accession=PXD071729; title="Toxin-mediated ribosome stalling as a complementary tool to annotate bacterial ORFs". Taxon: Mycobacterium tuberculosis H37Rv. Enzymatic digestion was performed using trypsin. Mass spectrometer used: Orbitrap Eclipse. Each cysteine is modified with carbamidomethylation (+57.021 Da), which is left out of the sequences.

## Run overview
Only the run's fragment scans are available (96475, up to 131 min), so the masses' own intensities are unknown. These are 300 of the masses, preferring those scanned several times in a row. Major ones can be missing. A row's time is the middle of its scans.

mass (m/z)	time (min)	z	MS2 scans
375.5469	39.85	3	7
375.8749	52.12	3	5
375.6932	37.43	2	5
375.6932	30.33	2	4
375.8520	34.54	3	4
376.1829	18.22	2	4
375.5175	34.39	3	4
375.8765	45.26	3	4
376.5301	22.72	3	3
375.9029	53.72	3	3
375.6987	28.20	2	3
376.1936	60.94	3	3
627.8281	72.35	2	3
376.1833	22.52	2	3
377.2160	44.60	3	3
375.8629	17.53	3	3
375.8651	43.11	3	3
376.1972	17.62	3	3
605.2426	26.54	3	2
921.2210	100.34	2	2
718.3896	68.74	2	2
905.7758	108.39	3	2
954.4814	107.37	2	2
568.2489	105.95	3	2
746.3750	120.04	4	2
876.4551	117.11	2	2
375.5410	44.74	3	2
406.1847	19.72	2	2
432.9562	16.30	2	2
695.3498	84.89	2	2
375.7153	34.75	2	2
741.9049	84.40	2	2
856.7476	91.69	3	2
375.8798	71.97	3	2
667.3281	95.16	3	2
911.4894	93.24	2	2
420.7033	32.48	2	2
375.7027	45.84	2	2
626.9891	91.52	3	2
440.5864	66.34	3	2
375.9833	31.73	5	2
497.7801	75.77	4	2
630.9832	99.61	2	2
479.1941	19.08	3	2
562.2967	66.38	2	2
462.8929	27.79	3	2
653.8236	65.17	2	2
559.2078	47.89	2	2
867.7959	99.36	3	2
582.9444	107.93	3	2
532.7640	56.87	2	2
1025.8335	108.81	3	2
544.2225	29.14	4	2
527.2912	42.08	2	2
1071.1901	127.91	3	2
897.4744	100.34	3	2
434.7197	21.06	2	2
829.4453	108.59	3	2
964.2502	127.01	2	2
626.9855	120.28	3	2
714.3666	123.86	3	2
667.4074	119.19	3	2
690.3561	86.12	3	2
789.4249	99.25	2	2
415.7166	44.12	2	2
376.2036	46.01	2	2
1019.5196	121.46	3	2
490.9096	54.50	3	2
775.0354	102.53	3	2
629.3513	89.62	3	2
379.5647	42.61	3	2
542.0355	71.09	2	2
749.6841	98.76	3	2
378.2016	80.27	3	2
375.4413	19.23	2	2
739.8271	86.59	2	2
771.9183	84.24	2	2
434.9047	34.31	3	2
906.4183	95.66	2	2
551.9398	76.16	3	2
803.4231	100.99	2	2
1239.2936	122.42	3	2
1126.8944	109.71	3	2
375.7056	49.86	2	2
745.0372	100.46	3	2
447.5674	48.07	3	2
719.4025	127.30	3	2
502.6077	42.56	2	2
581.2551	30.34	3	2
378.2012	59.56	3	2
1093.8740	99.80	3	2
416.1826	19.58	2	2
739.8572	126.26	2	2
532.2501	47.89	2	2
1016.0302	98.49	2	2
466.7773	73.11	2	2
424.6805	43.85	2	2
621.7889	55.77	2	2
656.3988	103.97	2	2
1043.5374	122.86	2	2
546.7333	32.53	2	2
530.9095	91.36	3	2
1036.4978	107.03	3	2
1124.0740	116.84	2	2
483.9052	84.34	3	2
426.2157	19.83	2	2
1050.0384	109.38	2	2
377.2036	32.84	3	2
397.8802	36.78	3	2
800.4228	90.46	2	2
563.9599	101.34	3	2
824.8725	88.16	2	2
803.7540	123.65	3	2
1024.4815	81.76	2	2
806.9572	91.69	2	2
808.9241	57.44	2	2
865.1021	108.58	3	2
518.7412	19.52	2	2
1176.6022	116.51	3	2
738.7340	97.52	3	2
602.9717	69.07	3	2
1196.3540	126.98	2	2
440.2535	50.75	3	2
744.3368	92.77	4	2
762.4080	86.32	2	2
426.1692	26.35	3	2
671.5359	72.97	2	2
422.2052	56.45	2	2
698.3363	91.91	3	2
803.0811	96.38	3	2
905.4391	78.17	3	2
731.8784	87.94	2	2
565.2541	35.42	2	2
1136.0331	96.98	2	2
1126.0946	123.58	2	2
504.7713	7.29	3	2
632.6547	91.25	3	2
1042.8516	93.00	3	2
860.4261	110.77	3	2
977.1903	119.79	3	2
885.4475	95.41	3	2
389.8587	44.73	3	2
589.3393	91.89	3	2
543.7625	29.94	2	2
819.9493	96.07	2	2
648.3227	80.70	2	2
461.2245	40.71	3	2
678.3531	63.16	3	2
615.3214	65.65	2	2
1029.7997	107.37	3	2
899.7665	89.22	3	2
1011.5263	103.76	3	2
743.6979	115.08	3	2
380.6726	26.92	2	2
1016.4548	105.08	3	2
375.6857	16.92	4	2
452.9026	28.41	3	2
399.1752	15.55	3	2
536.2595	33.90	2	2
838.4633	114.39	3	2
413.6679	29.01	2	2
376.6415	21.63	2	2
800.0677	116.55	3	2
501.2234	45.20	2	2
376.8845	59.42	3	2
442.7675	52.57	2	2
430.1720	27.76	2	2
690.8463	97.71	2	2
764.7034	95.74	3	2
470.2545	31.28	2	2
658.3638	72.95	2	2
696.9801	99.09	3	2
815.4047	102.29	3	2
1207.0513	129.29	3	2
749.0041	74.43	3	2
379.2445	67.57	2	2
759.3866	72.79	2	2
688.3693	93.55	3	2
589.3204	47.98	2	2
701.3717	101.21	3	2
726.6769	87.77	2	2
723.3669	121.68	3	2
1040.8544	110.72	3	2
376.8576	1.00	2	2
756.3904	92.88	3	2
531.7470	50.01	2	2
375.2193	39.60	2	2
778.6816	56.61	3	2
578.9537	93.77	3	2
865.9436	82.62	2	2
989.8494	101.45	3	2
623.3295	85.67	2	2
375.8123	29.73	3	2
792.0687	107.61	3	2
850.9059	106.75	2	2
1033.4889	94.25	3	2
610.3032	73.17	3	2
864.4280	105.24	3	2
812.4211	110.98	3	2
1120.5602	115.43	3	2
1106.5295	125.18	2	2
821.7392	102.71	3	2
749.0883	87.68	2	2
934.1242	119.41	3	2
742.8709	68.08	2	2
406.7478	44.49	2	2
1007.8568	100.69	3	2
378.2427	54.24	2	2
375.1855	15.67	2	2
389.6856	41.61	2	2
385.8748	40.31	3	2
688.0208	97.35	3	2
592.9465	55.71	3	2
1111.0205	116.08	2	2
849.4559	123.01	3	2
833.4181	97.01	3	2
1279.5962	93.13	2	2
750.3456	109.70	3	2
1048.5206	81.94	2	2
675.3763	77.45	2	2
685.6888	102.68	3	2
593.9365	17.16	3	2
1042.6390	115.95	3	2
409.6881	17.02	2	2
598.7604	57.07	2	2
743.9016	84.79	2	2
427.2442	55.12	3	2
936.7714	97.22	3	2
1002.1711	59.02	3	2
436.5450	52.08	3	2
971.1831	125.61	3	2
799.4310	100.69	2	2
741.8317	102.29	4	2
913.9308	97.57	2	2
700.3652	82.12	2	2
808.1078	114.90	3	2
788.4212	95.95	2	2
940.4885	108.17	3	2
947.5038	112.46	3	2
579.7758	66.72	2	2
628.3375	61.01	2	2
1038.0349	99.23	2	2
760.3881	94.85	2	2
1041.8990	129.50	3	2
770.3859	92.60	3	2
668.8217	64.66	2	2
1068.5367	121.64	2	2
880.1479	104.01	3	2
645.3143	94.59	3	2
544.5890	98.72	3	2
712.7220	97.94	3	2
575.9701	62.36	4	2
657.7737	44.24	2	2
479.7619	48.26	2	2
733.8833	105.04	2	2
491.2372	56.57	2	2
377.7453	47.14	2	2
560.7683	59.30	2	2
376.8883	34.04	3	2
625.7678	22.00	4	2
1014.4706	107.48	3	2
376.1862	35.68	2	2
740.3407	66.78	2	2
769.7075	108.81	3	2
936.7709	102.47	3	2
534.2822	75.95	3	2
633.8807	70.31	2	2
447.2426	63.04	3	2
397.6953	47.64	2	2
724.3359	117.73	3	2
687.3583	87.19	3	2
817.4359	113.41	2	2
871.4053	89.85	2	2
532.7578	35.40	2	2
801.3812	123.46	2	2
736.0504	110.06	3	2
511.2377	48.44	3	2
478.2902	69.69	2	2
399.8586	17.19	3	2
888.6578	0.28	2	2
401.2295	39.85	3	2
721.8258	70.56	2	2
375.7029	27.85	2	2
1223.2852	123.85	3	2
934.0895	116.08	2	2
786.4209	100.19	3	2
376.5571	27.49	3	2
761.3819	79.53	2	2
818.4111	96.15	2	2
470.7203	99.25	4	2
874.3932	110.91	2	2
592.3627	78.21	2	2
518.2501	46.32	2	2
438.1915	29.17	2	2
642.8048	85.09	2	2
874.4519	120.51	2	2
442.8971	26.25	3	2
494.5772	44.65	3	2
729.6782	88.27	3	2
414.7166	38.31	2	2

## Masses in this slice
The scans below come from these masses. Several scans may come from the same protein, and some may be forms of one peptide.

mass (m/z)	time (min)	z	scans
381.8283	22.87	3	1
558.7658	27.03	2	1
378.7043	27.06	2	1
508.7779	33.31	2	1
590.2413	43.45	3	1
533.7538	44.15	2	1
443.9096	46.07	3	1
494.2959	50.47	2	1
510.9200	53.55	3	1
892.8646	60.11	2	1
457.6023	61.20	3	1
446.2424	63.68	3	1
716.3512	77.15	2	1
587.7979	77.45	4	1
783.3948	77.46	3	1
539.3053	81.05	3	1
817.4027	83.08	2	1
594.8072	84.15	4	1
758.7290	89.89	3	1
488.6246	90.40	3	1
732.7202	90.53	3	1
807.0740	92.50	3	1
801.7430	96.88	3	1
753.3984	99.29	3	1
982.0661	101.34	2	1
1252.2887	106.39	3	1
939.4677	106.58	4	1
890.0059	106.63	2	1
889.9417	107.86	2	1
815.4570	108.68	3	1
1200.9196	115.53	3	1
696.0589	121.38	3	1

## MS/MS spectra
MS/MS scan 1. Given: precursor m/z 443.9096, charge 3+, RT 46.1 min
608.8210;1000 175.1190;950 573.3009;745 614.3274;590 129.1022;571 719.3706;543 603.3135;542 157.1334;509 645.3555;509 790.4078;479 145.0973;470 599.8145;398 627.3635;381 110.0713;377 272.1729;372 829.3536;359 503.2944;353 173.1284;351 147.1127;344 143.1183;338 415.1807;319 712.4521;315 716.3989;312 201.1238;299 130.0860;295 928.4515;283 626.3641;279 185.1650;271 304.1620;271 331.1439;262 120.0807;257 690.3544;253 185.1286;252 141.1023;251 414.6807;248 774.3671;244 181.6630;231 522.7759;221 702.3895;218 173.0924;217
Matched peaks: 608.8210 = y10++, 175.1190 = y1+, 573.3009 = y9++, 157.1334 = a2+, 599.8145 = y10-H2O++, 928.4515 = y7-NH3+, 304.1620 = y2+, 185.1286 = b2+, 522.7759 = y8++, 702.3895 = y5+
Top hit: IATVENLREER
Probability: 0.99
From: Probable membrane bound polyketide synthase Pks6 (pks6, O86335)

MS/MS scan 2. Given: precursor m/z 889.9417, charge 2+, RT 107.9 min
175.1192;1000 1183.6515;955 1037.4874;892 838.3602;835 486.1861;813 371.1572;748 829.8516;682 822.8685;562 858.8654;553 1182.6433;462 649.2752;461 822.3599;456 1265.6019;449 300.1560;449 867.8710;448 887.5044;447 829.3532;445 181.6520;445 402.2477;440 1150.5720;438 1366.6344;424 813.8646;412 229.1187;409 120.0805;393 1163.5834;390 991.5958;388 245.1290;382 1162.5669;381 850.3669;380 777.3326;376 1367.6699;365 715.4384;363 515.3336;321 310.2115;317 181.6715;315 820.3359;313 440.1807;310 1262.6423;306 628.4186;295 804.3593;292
Matched peaks: 175.1192 = y1+, 1183.6515 = b11-H2O+, 1037.4874 = y9+, 649.2752 = y6+, 1265.6019 = y11+, 300.1560 = b3+, 1150.5720 = y10+, 1366.6344 = y12+, 229.1187 = b2+, 120.0805 = imm F, 777.3326 = y7+
Top hit: IDALTDLFLQACDAGR
Probability: 0.99
From: Probable membrane bound polyketide synthase Pks6 (pks6, O86335)

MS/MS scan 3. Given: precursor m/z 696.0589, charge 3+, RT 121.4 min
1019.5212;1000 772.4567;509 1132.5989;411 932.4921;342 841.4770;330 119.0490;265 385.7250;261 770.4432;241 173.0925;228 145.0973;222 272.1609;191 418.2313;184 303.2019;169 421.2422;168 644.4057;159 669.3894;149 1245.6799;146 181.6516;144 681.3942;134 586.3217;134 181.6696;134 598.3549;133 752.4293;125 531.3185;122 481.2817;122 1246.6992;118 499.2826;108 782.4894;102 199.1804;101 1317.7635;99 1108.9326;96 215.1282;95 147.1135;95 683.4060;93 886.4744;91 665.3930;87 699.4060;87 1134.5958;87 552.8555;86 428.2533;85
Matched peaks: 1019.5212 = y10+, 772.4567 = y8+, 1132.5989 = y11+, 932.4921 = y9+, 841.4770 = b10+, 770.4432 = b9+, 173.0925 = b2+, 145.0973 = a2+, 272.1609 = b3+, 418.2313 = y4+, 303.2019 = y3+, 644.4057 = y6+, 1245.6799 = y12+, 681.3942 = b8-H2O+, 586.3217 = b7+, 752.4293 = b9-H2O+, 531.3185 = y5+, 147.1135 = y1+, 699.4060 = b8+
Top hit: TAVATAALAAILSCGALIDGVK
Probability: 0.99
From: Conserved hypothetical membrane protein (Rv1565c, O06625)

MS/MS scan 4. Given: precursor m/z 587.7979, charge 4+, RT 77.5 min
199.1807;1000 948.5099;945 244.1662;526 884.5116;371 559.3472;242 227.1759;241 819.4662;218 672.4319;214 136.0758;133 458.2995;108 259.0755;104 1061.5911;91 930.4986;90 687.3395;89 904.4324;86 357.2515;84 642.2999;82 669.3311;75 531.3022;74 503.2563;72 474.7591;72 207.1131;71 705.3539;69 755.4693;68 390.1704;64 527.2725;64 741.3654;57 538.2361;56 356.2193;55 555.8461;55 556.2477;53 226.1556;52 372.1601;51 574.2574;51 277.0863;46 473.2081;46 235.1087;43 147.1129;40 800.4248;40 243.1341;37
Matched peaks: 136.0758 = imm Y, 904.4324 = y8+, 642.2999 = y6+, 207.1131 = a2+, 705.3539 = y20+++, 527.2725 = y5+, 741.3654 = y7+, 235.1087 = b2+
Top hit: YAVDTLTRDPAAAVYVDAGHSR
Probability: 0.60
Other contenders: anything else (0.40)
From: Glucanase (celA1, Q79G13), if the peptide is right
Likely co-fragmented peptide: LIEM[Oxidation]LTTLPK/2 at m/z 587.84, with 147.1129 = y1+, 227.1759 = b2+, 244.1662 = y2+, 356.2193 = b3+, 357.2515 = y3+, 458.2995 = y4+, 503.2563 = b4+, 559.3472 = y5+, 672.4319 = y6+, 819.4662 = y7+, 948.5099 = y8+, 1061.5911 = y9+

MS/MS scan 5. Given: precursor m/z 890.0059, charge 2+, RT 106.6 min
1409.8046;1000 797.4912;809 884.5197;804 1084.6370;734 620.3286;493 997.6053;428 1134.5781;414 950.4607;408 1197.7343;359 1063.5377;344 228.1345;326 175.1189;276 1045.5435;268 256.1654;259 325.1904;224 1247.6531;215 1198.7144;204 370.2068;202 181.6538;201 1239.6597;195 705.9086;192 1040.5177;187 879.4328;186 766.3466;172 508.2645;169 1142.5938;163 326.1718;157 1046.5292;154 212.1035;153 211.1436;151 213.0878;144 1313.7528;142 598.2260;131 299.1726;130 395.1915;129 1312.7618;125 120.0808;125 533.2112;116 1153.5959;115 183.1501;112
Matched peaks: 1409.8046 = y13+, 797.4912 = y7+, 884.5197 = y8+, 1084.6370 = y10+, 997.6053 = y9+, 1197.7343 = y11+, 228.1345 = internal LN, 175.1189 = y1+, 256.1654 = b3+, 370.2068 = b4+, 326.1718 = internal PDL, 212.1035 = internal NP, 211.1436 = internal PI, 213.0878 = internal PD, 299.1726 = internal ALN, 1312.7618 = y12+, 183.1501 = internal PI-CO
Top hit: AALNPDLSLSPIAEVIR
Probability: 0.99
From: Conserved hypothetical membrane protein (Rv1565c, O06625)

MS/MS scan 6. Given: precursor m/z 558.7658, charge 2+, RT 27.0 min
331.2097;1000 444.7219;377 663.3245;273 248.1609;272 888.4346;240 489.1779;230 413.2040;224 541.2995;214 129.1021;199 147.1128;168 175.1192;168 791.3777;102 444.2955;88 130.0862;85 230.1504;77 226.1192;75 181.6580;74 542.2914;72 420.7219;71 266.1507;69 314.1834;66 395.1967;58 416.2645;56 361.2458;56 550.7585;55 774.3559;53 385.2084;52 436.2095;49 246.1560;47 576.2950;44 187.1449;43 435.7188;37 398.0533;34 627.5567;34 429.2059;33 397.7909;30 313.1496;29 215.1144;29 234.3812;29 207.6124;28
Matched peaks: 444.7219 = y8++, 663.3245 = y6+, 888.4346 = y8+, 175.1192 = y1+, 791.3777 = y7+, 416.2645 = y4+, 774.3559 = y7-NH3+, 436.2095 = y8-NH3++, 246.1560 = y2+, 576.2950 = y5+, 435.7188 = y8-H2O++, 313.1496 = internal PQS
Top hit: GGNPQSCGIAR
Probability: 0.99
From: Conserved hypothetical membrane protein (Rv1565c, O06625)

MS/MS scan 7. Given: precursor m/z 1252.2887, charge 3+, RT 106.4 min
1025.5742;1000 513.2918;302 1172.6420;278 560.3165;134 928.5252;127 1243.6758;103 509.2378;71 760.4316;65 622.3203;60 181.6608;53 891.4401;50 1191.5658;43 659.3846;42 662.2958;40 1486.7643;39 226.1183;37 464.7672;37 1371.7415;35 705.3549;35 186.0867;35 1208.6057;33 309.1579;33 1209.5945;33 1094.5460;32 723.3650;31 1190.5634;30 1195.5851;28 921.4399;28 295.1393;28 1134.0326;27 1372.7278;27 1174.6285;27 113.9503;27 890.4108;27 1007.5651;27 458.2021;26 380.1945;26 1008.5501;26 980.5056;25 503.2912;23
Matched peaks: 1025.5742 = y11+, 513.2918 = y11++, 1172.6420 = y12+, 560.3165 = y6+, 928.5252 = y10+, 1243.6758 = y13+, 509.2378 = internal PPNAE, 760.4316 = y8+, 622.3203 = internal PPNAEL, 1191.5658 = b12-NH3+, 659.3846 = y7+, 662.2958 = b7-NH3+, 1486.7643 = y15+, 226.1183 = internal PQ, 464.7672 = y10++, 1371.7415 = y14+, 186.0867 = b2+, 1208.6057 = b12+, 309.1579 = internal NPP, 921.4399 = b9+, 1007.5651 = y11-H2O+, 380.1945 = internal ANPP, 1008.5501 = y11-NH3+, 503.2912 = y5+
Top hit: NANPPNAELTSVANTPQSYWLDQAFPPATVGGTVAR
Probability: 0.90
From: Glucanase (celA1, Q79G13)

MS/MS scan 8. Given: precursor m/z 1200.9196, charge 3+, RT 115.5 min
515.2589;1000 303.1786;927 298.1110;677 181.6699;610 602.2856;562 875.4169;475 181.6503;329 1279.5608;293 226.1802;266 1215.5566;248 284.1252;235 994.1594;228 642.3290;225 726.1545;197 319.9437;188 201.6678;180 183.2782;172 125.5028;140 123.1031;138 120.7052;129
Matched peaks: 515.2589 = y4+, 303.1786 = y2+, 602.2856 = y5+, 875.4169 = y7+, 1279.5608 = y11+, 1215.5566 = y11-CH4SO+, 284.1252 = internal PDA, 642.3290 = b6+
Top hit: GWIDAVASGLGSSPATIIVEPDALAM[Oxidation]ADCLSPDQR at M+1
Probability: 0.60
Other contenders: anything else (0.40)
From: Glucanase (celA1, Q79G13), if the peptide is right

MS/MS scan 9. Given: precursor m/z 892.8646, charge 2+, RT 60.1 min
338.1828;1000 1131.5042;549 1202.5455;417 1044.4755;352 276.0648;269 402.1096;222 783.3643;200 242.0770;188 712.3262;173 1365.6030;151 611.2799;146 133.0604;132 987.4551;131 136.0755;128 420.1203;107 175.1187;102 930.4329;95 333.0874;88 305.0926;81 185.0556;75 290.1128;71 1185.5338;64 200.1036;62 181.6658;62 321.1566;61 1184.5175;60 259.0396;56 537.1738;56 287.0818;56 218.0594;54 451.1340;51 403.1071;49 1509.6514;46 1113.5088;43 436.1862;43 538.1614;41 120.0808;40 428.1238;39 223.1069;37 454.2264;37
Matched peaks: 338.1828 = y2+, 1131.5042 = y11+, 1202.5455 = y12+, 1044.4755 = y10+, 276.0648 = b2+, 402.1096 = b4-H2O+, 783.3643 = y7+, 712.3262 = y6+, 1365.6030 = y13+, 611.2799 = y5+, 987.4551 = y9+, 136.0755 = imm Y, 420.1203 = b4+, 175.1187 = y1+, 930.4329 = y8+, 333.0874 = b3+, 305.0926 = a3+, 321.1566 = y2-NH3+, 218.0594 = internal CG, 1509.6514 = y15+, 436.1862 = y3-NH3+, 120.0808 = imm F
Top hit: DCGSYASGGFATGTDYR
Probability: 0.99
From: Glucanase (celA1, Q79G13)

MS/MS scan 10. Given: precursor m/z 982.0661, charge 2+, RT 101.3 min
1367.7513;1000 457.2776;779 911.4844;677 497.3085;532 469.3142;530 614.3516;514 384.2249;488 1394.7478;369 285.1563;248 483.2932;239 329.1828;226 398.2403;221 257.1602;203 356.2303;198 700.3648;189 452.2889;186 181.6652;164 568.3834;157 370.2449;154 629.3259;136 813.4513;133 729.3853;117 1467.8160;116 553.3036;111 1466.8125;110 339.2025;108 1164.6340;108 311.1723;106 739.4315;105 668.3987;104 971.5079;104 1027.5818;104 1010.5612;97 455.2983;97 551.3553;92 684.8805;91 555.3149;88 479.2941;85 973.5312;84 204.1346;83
Matched peaks: 1367.7513 = y15+, 457.2776 = y5+, 497.3085 = b6+, 469.3142 = a6+, 384.2249 = b5+, 285.1563 = internal LGGG, 356.2303 = a5+, 700.3648 = y8+, 629.3259 = y7+, 813.4513 = y9+, 1467.8160 = y16+ iso1, 1466.8125 = y16+, 311.1723 = internal PGVG, 1027.5818 = y11+, 1010.5612 = y11-NH3+, 555.3149 = y12-NH3++, 479.2941 = b6-H2O+, 204.1346 = y2+
Top hit: VLGGGIVPGSVTLLAGDPGVGK
Probability: 0.90
From: DNA repair protein RadA (radA, P9WHJ9)

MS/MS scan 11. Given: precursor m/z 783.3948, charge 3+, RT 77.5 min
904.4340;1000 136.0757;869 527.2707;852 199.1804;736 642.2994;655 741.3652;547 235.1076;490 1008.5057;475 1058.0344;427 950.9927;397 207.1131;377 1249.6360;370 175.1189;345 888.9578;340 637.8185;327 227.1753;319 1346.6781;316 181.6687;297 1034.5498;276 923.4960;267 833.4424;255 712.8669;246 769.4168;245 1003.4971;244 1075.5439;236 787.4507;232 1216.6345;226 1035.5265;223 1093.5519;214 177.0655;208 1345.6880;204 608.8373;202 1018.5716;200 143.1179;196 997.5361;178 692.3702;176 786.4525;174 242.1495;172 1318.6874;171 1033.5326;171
Matched peaks: 904.4340 = y8+, 136.0757 = imm Y, 527.2707 = y5+, 642.2994 = y6+, 741.3652 = y7+, 235.1076 = b2+, 207.1131 = a2+, 175.1189 = y1+, 637.8185 = b12++, 1003.4971 = y9+, 1035.5265 = b9+, 1345.6880 = b13+, 242.1495 = internal AAV
Top hit: YAVDTLTRDPAAAVYVDAGHSR
Probability: 0.90
From: Glucanase (celA1, Q79G13)

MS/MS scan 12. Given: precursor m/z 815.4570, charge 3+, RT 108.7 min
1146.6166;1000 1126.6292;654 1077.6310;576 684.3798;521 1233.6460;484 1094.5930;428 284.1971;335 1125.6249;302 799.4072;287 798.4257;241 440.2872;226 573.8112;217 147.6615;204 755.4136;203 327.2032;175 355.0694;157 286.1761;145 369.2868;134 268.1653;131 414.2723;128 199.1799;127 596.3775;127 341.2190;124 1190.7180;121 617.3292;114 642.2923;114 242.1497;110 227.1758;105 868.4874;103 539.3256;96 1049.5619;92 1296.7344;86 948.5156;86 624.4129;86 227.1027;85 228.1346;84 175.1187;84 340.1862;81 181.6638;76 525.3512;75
Matched peaks: 684.3798 = y7+, 1094.5930 = y11+, 755.4136 = y8+, 596.3775 = b7+, 341.2190 = b4+, 242.1497 = b3+, 868.4874 = y9+, 175.1187 = y1+
Top hit: AVAVLAALPAWTGEPELAPAAQAAR
Probability: 0.90
From: Conserved hypothetical alanine rich protein (Rv2695, I6Y1I1)

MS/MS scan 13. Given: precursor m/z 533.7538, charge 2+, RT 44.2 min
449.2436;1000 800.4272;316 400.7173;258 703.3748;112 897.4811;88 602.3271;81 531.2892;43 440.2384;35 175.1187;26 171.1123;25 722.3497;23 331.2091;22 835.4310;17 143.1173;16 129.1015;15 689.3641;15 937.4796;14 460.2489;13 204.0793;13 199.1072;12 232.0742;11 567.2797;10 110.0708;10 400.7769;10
Matched peaks: 175.1187 = y1+, 722.3497 = y6+, 835.4310 = y7+, 204.0793 = a2+, 232.0742 = b2+
Top hit: CAITAYPDR
Probability: 0.80
Other contenders: M[Oxidation]TNTADIGAR at M+1 (0.05); anything else (0.15)
Different peptides fit this precursor.
From: Probable membrane bound polyketide synthase Pks6 (pks6, O86335), if the peptide is right
Likely co-fragmented peptide: VAPPTAAEVGR/2 at m/z 534.30, with 171.1123 = b2+, 331.2091 = y3+, 460.2489 = y4+, 531.2892 = y5+, 602.3271 = y6+, 703.3748 = y7+, 800.4272 = y8+, 897.4811 = y9+

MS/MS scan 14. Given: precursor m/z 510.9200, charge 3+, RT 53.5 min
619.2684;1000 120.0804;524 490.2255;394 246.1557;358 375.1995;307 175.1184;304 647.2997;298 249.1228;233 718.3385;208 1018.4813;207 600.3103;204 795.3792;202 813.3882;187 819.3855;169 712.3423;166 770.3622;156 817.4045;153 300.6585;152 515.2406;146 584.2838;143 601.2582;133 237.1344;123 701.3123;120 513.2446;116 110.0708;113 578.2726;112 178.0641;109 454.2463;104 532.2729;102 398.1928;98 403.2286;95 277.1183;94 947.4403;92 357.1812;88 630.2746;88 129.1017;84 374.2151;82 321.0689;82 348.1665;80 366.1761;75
Matched peaks: 175.1184 = y1+, 647.2997 = y5+, 770.3622 = b7+, 817.4045 = y7+, 515.2406 = b4+, 532.2729 = y4+, 403.2286 = y3+, 630.2746 = y5-NH3+, 348.1665 = b6-H2O++
Top hit: TRPCPTGIDELDR at M+1
Probability: 0.99
From: DNA repair protein RadA (radA, P9WHJ9)

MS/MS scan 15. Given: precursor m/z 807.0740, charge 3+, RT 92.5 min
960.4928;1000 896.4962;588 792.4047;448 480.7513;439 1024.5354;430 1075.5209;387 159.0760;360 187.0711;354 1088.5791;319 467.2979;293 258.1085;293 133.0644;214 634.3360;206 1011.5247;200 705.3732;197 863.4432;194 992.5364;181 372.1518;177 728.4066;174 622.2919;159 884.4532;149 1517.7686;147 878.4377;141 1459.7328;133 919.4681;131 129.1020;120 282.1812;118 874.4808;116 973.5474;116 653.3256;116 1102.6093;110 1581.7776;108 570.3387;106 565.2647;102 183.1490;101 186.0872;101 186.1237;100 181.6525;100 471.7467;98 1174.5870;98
Matched peaks: 960.4928 = y10+, 896.4962 = y10-CH4SO+, 792.4047 = y8+, 480.7513 = y10++, 1024.5354 = y20++, 1075.5209 = y11+, 159.0760 = a2+, 187.0711 = b2+, 467.2979 = internal PLAGK, 258.1085 = b3+, 634.3360 = y6+, 1011.5247 = y11-CH4SO+, 705.3732 = y7+, 863.4432 = y9+, 992.5364 = y20-CH4SO++, 372.1518 = b4+, 728.4066 = y8-CH4SO+, 622.2919 = internal PFYVD, 1517.7686 = y15-CH4SO+, 1459.7328 = b14+, 919.4681 = y18++, 282.1812 = internal PLA, 653.3256 = b7+, 1581.7776 = y15+, 570.3387 = y6-CH4SO+, 565.2647 = b6-NH3+, 186.0872 = internal AN, 186.1237 = internal GK, 471.7467 = y10-H2O++, 1174.5870 = y12+
Top hit: DAANPLAGKPFYVDPASAAM[Oxidation]VAAR
Probability: 0.99
From: Glucanase (celA1, Q79G13)

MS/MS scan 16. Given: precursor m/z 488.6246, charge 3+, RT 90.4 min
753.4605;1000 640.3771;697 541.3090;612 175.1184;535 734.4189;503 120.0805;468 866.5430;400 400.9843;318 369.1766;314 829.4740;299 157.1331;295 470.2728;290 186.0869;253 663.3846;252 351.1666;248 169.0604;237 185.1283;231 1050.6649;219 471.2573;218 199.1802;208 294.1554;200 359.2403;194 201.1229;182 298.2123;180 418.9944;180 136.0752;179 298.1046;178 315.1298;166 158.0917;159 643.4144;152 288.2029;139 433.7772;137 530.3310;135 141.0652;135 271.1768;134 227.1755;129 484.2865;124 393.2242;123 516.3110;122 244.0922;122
Matched peaks: 753.4605 = y7+, 640.3771 = y6+, 541.3090 = y5+, 866.5430 = y8+, 186.0869 = b2+, 169.0604 = b2-NH3+, 1050.6649 = y10+, 294.1554 = internal VGH, 298.2123 = internal ALI, 298.1046 = b3-NH3+, 315.1298 = b3+, 158.0917 = a2+, 433.7772 = y8++, 484.2865 = y4+, 393.2242 = internal VGHV
Top hit: ANEVALILVGHVTK
Probability: 0.99
From: DNA repair protein RadA (radA, P9WHJ9)

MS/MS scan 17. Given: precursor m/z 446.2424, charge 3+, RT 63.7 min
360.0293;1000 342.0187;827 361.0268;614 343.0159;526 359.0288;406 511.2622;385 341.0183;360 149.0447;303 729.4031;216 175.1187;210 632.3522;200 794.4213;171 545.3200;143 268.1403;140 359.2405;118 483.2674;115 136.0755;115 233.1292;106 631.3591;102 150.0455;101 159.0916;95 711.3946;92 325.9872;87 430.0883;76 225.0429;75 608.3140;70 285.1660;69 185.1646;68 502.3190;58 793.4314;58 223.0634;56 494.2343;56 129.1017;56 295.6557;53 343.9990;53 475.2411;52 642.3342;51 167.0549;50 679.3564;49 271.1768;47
Matched peaks: 511.2622 = b4+, 729.4031 = y6+, 175.1187 = y1+, 632.3522 = y5+, 545.3200 = y4+, 268.1403 = b2-NH3+, 359.2405 = y3+, 483.2674 = a4+, 159.0916 = imm W, 711.3946 = y6-H2O+, 608.3140 = b5+, 285.1660 = b2+, 494.2343 = b4-NH3+, 295.6557 = b5-H2O++, 271.1768 = y2-NH3+
Top hit: QRPEPPSWALR
Probability: 0.99
From: Uncharacterized protein Rv1322 (Rv1322, P9WM27)

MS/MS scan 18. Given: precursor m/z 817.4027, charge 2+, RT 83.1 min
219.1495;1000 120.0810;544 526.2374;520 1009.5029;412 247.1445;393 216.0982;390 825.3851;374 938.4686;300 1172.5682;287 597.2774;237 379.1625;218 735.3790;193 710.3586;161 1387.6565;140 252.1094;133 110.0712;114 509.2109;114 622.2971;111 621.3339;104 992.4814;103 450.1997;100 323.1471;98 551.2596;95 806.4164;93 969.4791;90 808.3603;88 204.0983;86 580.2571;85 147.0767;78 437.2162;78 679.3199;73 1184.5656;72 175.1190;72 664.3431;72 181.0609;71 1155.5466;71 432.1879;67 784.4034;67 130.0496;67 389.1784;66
Matched peaks: 219.1495 = a2+, 120.0810 = imm F, 526.2374 = y5+, 1009.5029 = y10+, 247.1445 = b2+, 216.0982 = internal SQ, 825.3851 = y8+, 938.4686 = y9+, 1172.5682 = y11+, 597.2774 = y6+, 379.1625 = internal SQY, 710.3586 = y7+, 1387.6565 = y13+, 252.1094 = internal HN, 110.0712 = imm H, 509.2109 = y5-NH3+, 992.4814 = y10-NH3+, 450.1997 = internal SQYA, 323.1471 = internal AHN, 808.3603 = y8-NH3+, 204.0983 = y2+, 147.0767 = y1+, 437.2162 = internal DLAH, 1155.5466 = y11-NH3+, 130.0496 = y1-NH3+, 389.1784 = y4+
Top hit: FVSQYAIDLAHNAGQ
Probability: 0.99
From: Glucanase (celA1, Q79G13)

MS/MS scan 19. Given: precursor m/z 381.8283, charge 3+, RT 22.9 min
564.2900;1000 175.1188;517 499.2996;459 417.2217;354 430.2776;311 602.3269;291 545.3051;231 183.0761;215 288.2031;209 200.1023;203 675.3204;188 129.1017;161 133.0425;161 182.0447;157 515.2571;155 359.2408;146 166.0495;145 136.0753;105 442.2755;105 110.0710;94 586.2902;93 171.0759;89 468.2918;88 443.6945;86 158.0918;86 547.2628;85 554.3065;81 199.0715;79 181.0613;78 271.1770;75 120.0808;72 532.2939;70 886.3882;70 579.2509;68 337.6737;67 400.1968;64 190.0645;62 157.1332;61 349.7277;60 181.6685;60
Matched peaks: 175.1188 = y1+, 288.2031 = y2+, 133.0425 = a1+, 110.0710 = imm H, 443.6945 = y7++, 158.0918 = y1-NH3+, 554.3065 = y4+, 271.1770 = y2-NH3+, 886.3882 = y7+
Top hit: CPGCDHEIR
Probability: 0.99
From: Uncharacterized protein Rv1322 (Rv1322, P9WM27)

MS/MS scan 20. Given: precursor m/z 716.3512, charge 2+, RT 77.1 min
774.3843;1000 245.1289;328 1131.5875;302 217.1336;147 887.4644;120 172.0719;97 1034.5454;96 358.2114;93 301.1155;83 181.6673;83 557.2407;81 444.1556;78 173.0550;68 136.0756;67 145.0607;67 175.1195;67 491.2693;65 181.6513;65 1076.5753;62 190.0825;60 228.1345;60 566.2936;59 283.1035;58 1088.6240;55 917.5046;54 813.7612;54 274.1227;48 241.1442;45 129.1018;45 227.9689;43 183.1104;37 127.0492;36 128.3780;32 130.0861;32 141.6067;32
Matched peaks: 774.3843 = y7+, 245.1289 = internal PF, 1131.5875 = y10+, 217.1336 = internal PF-CO, 887.4644 = y8+, 1034.5454 = y9+, 358.2114 = internal PFI, 301.1155 = b3+, 557.2407 = internal PADCL, 444.1556 = internal PADC, 173.0550 = b2+, 145.0607 = a2+, 491.2693 = y4+, 566.2936 = y10++, 283.1035 = b3-H2O+, 274.1227 = internal CL, 129.1018 = y1-H2O+, 130.0861 = y1-NH3+
Top hit: DGQPFIPADCLAK
Probability: 0.99
From: Conserved hypothetical membrane protein (Rv1565c, O06625)

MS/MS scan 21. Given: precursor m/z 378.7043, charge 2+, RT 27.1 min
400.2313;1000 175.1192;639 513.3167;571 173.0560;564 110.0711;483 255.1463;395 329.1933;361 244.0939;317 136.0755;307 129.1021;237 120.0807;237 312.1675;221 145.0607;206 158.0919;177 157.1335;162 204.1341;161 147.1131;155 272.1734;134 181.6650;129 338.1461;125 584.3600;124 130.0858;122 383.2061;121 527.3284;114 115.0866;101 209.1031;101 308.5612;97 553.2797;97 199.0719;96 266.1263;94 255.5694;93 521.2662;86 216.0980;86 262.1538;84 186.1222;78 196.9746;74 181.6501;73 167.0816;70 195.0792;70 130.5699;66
Matched peaks: 400.2313 = y4+, 175.1192 = y1+, 513.3167 = y5+, 173.0560 = b2+, 255.1463 = y2-NH3+, 329.1933 = y3+, 244.0939 = b3+, 312.1675 = y3-NH3+, 145.0607 = a2+, 158.0919 = y1-NH3+, 272.1734 = y2+, 584.3600 = y6+, 383.2061 = y4-NH3+, 216.0980 = a3+
Top hit: DGAIAGPR
Probability: 0.99
From: DNA repair protein RadA (radA, P9WHJ9)

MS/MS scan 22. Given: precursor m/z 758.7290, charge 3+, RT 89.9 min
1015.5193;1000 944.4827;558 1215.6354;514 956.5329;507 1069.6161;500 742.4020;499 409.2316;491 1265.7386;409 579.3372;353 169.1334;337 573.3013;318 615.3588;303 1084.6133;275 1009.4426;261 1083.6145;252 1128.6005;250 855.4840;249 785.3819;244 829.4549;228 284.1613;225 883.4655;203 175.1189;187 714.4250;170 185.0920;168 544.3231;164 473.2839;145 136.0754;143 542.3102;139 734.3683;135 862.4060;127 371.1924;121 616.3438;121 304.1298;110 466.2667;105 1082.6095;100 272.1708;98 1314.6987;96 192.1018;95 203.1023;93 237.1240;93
Matched peaks: 956.5329 = y8+, 1069.6161 = y9+, 742.4020 = y6+, 409.2316 = y3+, 1265.7386 = y11+, 579.3372 = y5+, 1009.4426 = b11+, 855.4840 = y7+, 175.1189 = y1+, 136.0754 = imm Y, 862.4060 = b10+, 304.1298 = b3-H2O+, 237.1240 = a2+
Top hit: YTGAAQAAGAM[Oxidation]PVLTLYGIPHR
Probability: 0.90
From: Glucanase (celA1, Q79G13)
Likely co-fragmented peptide: TTVSLADDVAAAVQR/2 at m/z 758.90, with 203.1023 = b2+, 473.2839 = y4+, 544.3231 = y5+, 615.3588 = y6+, 714.4250 = y7+, 829.4549 = y8+, 944.4827 = y9+, 1015.5193 = y10+, 1128.6005 = y11+, 1215.6354 = y12+, 1314.6987 = y13+

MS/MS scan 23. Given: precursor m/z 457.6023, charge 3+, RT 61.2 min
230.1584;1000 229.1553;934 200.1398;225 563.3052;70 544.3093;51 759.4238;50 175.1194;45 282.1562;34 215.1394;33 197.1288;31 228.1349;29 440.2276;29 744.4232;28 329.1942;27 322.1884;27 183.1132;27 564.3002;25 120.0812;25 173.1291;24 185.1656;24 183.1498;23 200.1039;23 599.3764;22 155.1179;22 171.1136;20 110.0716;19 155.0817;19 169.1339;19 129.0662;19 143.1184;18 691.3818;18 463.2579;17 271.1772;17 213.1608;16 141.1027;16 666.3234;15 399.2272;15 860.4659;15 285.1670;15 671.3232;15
Matched peaks: 563.3052 = y5+, 759.4238 = y7+, 175.1194 = y1+, 282.1562 = y5++, 329.1942 = y3+, 200.1039 = b3+, 110.0716 = imm H, 129.0662 = b2+
Top hit: AGAVLVTPVPHPGR
Probability: 0.90
From: Conserved hypothetical alanine rich protein (Rv2695, I6Y1I1)

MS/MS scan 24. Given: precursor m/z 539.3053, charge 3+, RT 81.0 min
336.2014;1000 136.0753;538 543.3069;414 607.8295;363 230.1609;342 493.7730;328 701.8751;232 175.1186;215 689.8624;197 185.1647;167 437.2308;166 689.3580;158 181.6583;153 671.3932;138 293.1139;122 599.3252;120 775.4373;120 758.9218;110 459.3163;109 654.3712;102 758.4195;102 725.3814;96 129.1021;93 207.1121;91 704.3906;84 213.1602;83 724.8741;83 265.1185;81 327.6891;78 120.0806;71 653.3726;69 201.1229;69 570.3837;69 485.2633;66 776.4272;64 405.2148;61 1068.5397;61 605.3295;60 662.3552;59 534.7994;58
Matched peaks: 701.8751 = y12++, 175.1186 = y1+, 185.1647 = a2+, 758.9218 = y13++ iso1, 758.4195 = y13++, 213.1602 = b2+, 120.0806 = imm F, 776.4272 = b7-H2O+
Top hit: VLVDRNPTLDFVAR at M+1
Probability: 0.55
Other contenders: anything else (0.45)
From: Conserved hypothetical membrane protein (Rv1565c, O06625), if the peptide is right

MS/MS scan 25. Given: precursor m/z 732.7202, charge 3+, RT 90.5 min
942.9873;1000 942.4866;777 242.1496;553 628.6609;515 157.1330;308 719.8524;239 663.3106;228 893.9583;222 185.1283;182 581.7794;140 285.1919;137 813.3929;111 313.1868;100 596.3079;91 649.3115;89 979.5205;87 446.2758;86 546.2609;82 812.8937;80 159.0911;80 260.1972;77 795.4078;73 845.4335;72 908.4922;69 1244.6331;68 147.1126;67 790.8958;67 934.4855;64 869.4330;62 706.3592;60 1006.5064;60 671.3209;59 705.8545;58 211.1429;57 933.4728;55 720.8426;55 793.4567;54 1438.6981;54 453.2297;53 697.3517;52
Matched peaks: 942.9873 = y18++ iso1, 942.4866 = y18++, 242.1496 = b3+, 157.1330 = a2+, 893.9583 = y17++, 185.1283 = b2+, 285.1919 = a4+, 313.1868 = b4+, 979.5205 = y8+, 446.2758 = y3+, 159.0911 = imm W, 260.1972 = y2+, 845.4335 = y16++, 908.4922 = y7+, 1244.6331 = y11+, 147.1126 = y1+, 1006.5064 = y20++, 933.4728 = y18-H2O++, 793.4567 = y6+
Top hit: ALGAPPTTATAGAHADAYLWIK
Probability: 0.99
From: Glucanase (celA1, Q79G13)

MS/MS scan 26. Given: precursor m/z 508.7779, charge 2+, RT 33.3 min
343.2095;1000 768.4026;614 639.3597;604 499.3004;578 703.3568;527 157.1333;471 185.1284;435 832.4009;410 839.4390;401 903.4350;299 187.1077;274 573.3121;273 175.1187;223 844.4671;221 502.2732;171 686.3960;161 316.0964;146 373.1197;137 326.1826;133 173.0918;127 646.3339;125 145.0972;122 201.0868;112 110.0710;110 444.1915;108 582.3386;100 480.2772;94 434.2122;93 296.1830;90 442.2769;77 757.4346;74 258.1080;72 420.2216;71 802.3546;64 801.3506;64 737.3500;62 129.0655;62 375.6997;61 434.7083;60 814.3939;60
Matched peaks: 573.3121 = y6+, 175.1187 = y1+, 844.4671 = y9+, 502.2732 = y5+, 686.3960 = y7+, 173.0918 = b2+, 145.0972 = a2+, 757.4346 = y8+
Top hit: TASALAAQAGR
Probability: 0.99
From: Probable membrane bound polyketide synthase Pks6 (pks6, O86335)
Likely co-fragmented peptide: IAEGM[Oxidation]GVPAR/2 at m/z 508.76, with 185.1284 = b2+, 343.2095 = y3+, 442.2769 = y4+, 499.3004 = y5+, 646.3339 = y6+, 703.3568 = y7+, 832.4009 = y8+, 903.4350 = y9+

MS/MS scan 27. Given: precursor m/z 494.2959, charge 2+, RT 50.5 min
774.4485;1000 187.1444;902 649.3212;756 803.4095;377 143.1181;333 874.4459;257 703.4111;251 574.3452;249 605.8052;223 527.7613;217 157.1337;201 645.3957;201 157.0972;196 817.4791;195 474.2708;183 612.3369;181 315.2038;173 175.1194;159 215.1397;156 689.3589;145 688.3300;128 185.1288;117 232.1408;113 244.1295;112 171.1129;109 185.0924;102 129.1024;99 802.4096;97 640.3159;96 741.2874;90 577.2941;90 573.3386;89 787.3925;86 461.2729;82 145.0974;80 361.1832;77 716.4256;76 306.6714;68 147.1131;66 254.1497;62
Matched peaks: 143.1181 = a2+, 645.3957 = y7+, 817.4791 = y9+, 171.1129 = b2+, 129.1024 = y1-H2O+, 461.2729 = y5+, 716.4256 = y8+, 147.1131 = y1+, 254.1497 = b3-H2O+
Top hit: AVTAALTAAAK
Probability: 0.99
From: DNA repair protein RadA (radA, P9WHJ9)
Likely co-fragmented peptide: LANDVLEGR/2 at m/z 493.77, with 175.1194 = y1+, 185.1288 = b2+, 232.1408 = y2+, 361.1832 = y3+, 474.2708 = y4+, 573.3386 = y5+, 802.4096 = y7+

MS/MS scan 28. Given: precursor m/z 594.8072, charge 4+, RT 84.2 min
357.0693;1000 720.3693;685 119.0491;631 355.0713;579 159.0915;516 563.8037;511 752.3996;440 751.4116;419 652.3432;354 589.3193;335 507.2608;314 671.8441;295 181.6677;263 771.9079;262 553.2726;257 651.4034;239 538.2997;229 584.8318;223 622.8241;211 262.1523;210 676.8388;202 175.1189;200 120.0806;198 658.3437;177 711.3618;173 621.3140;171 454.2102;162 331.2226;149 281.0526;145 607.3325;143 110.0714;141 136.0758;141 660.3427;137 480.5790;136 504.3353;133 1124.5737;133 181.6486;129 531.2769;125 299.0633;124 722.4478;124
Matched peaks: 720.3693 = y13++, 159.0915 = imm W, 563.8037 = y10++, 751.4116 = b8+, 652.3432 = b7+, 507.2608 = y9++, 671.8441 = y12++, 553.2726 = b6+, 175.1189 = y1+, 711.3618 = y13-H2O++, 621.3140 = y11++, 454.2102 = b5+, 331.2226 = y2+, 110.0714 = imm H, 660.3427 = y5+, 480.5790 = y13+++
Top hit: SGTAHVVVWPTDLPQAGVDDRR
Probability: 0.99
From: Uncharacterized protein Rv1322 (Rv1322, P9WM27)

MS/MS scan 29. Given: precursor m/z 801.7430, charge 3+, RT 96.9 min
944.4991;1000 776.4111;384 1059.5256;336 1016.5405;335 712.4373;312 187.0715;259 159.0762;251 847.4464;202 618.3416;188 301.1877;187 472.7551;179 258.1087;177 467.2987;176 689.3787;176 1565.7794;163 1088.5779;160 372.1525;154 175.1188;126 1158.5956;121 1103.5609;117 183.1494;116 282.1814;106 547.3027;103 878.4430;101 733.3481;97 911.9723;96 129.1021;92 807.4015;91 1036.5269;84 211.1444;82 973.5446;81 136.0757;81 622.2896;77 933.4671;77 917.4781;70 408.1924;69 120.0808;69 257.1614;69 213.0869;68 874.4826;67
Compared with scan 15, this peptide measures about 15.99 Da lighter. Recurring here: that scan's b2+, b3+ and b4+. Shifted by that mass: scan 15's y6+ to 618.3416, y7+ to 689.3787, y8+ to 776.4111, y9+ to 847.4464, y10+ to 944.4991.
Matched peaks: 944.4991 = y10+, 776.4111 = y8+, 1059.5256 = y11+, 1016.5405 = y20++, 187.0715 = b2+, 159.0762 = a2+, 847.4464 = y9+, 618.3416 = y6+, 472.7551 = y10++, 258.1087 = b3+, 467.2987 = internal PLAGK, 689.3787 = y7+, 1565.7794 = y15+, 372.1525 = b4+, 175.1188 = y1+, 1158.5956 = y12+, 183.1494 = internal PL-CO, 282.1814 = internal PLA, 547.3027 = y5+, 211.1444 = internal PL, 136.0757 = imm Y, 622.2896 = internal PFYVD, 917.4781 = b10-H2O+, 408.1924 = internal PFY, 120.0808 = imm F, 257.1614 = internal AGK, 213.0869 = internal DP
Top hit: DAANPLAGKPFYVDPASAAMVAAR
Probability: 0.99
From: Glucanase (celA1, Q79G13)

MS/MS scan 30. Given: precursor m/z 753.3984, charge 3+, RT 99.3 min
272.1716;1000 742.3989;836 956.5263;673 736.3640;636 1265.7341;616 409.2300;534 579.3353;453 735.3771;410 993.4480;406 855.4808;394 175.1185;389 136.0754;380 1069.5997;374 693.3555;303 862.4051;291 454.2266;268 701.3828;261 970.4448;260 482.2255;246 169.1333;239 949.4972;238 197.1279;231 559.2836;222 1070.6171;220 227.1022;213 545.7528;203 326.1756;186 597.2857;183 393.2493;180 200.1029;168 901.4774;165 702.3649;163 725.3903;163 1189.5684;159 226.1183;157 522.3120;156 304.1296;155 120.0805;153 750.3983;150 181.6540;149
Compared with scan 22, the neutral mass is about 15.99 Da lighter. Recurring here: that scan's b10+, y1+, y3+, y5+, y6+, y7+, y8+ and y11+. Moved by the same mass: scan 22's b11+ to 993.4480.
Matched peaks: 742.3989 = y6+, 956.5263 = y8+, 1265.7341 = y11+, 409.2300 = y3+, 579.3353 = y5+, 993.4480 = b11+, 855.4808 = y7+, 175.1185 = y1+, 136.0754 = imm Y, 862.4051 = b10+, 169.1333 = internal PV-CO, 197.1279 = internal PV, 200.1029 = internal AQ, 1189.5684 = b13+, 522.3120 = y4+, 304.1296 = b3-H2O+
Top hit: YTGAAQAAGAMPVLTLYGIPHR
Probability: 0.90
From: Glucanase (celA1, Q79G13)

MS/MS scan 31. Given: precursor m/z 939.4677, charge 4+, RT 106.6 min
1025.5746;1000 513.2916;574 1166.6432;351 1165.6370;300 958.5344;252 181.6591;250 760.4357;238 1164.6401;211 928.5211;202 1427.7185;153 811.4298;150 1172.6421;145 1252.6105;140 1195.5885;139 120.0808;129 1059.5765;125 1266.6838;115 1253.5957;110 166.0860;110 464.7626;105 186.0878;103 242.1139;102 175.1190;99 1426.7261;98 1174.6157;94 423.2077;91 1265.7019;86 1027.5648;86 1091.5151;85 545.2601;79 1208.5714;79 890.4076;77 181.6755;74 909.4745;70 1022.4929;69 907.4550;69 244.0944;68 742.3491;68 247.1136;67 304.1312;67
Same neutral mass as scan 7, at another charge and at about the same time. Recurring here: that scan's b2+, y8+, y10+, y10++, y11+, y11++ and y12+.
Matched peaks: 1025.5746 = y11+, 513.2916 = y11++, 760.4357 = y8+, 928.5211 = y10+, 1172.6421 = y12+, 120.0808 = imm F, 464.7626 = y10++, 186.0878 = b2+, 175.1190 = y1+, 1091.5151 = b11-H2O+, 1022.4929 = b10+, 244.0944 = internal DQ
Top hit: NANPPNAELTSVANTPQSYWLDQAFPPATVGGTVAR
Probability: 0.60
Other contenders: anything else (0.40)
From: Glucanase (celA1, Q79G13), if the peptide is right

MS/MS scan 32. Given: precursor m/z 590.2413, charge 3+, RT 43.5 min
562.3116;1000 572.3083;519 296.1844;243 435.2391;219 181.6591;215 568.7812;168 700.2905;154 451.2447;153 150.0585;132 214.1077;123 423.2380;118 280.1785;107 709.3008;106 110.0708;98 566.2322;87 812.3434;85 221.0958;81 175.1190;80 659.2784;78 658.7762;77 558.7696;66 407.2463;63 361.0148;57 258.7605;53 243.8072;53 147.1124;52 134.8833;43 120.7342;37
Matched peaks: -
Top hit: no peptide assigned

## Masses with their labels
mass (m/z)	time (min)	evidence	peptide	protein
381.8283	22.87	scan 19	CPGCDHEIR	Rv1322
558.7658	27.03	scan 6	GGNPQSCGIAR	Conserved hypothetical membrane protein (O06625)
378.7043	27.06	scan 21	DGAIAGPR	radA
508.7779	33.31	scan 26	TASALAAQAGR	pks6
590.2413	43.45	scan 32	unlabelled	-
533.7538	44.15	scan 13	CAITAYPDR (uncertain)	pks6, if the peptide is right
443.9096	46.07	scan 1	IATVENLREER	pks6
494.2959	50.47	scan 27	AVTAALTAAAK	radA
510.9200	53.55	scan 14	TRPCPTGIDELDR at M+1	radA
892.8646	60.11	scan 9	DCGSYASGGFATGTDYR	celA1
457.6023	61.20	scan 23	AGAVLVTPVPHPGR	Conserved hypothetical alanine rich protein (I6Y1I1)
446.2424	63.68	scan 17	QRPEPPSWALR	Rv1322
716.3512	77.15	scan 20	DGQPFIPADCLAK	Conserved hypothetical membrane protein (O06625)
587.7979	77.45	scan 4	YAVDTLTRDPAAAVYVDAGHSR (uncertain)	celA1, if the peptide is right
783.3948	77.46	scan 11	YAVDTLTRDPAAAVYVDAGHSR	celA1
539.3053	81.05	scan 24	VLVDRNPTLDFVAR at M+1 (uncertain)	Conserved hypothetical membrane protein (O06625), if the peptide is right
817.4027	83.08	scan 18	FVSQYAIDLAHNAGQ	celA1
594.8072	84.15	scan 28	SGTAHVVVWPTDLPQAGVDDRR	Rv1322
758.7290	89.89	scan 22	YTGAAQAAGAM[Oxidation]PVLTLYGIPHR	celA1
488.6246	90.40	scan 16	ANEVALILVGHVTK	radA
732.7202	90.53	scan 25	ALGAPPTTATAGAHADAYLWIK	celA1
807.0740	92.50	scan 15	DAANPLAGKPFYVDPASAAM[Oxidation]VAAR	celA1
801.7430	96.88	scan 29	DAANPLAGKPFYVDPASAAMVAAR	celA1
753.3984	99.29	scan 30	YTGAAQAAGAMPVLTLYGIPHR	celA1
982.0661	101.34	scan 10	VLGGGIVPGSVTLLAGDPGVGK	radA
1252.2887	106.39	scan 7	NANPPNAELTSVANTPQSYWLDQAFPPATVGGTVAR	celA1
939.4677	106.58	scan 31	NANPPNAELTSVANTPQSYWLDQAFPPATVGGTVAR (uncertain)	celA1, if the peptide is right
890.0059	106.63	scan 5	AALNPDLSLSPIAEVIR	Conserved hypothetical membrane protein (O06625)
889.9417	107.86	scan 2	IDALTDLFLQACDAGR	pks6
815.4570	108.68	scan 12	AVAVLAALPAWTGEPELAPAAQAAR	Conserved hypothetical alanine rich protein (I6Y1I1)
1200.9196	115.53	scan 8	GWIDAVASGLGSSPATIIVEPDALAM[Oxidation]ADCLSPDQR at M+1 (uncertain)	celA1, if the peptide is right
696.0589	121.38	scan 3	TAVATAALAAILSCGALIDGVK	Conserved hypothetical membrane protein (O06625)

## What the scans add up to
- Scans 1, 2 and 26: 3 peptides of Probable membrane bound polyketide synthase Pks6 (pks6, O86335). These scans cover residues 553-563, 1109-1124 and 1342-1352 of its 1402 residues. Scan 13 may belong here too.
- Scans 3, 5, 6 and 20: 4 peptides of Conserved hypothetical membrane protein (Rv1565c, O06625). These scans cover residues 78-94, 260-281 and 632-655 of its 729 residues. Scan 24 may belong here too.
- Scans 7, 9, 11, 15, 18, 22, 25, 29 and 30: 7 peptides of Glucanase (celA1, Q79G13). These scans cover residues 86-184, 228-249, 326-347 and 366-380 of its 380 residues. Scans 4, 8 and 31 may belong here too.
- Scans 10, 14, 16, 21 and 27: 5 peptides of DNA repair protein RadA (radA, P9WHJ9). These scans cover residues 67-101 and 195-227 of its 480 residues.
- Scans 12 and 23: 2 peptides of Conserved hypothetical alanine rich protein (Rv2695, I6Y1I1). These scans cover residues 34-47 and 88-112 of its 235 residues.
- Scans 17, 19 and 28: 3 peptides of Uncharacterized protein Rv1322 (Rv1322, P9WM27). These scans cover residues 11-21 and 48-78 of its 98 residues.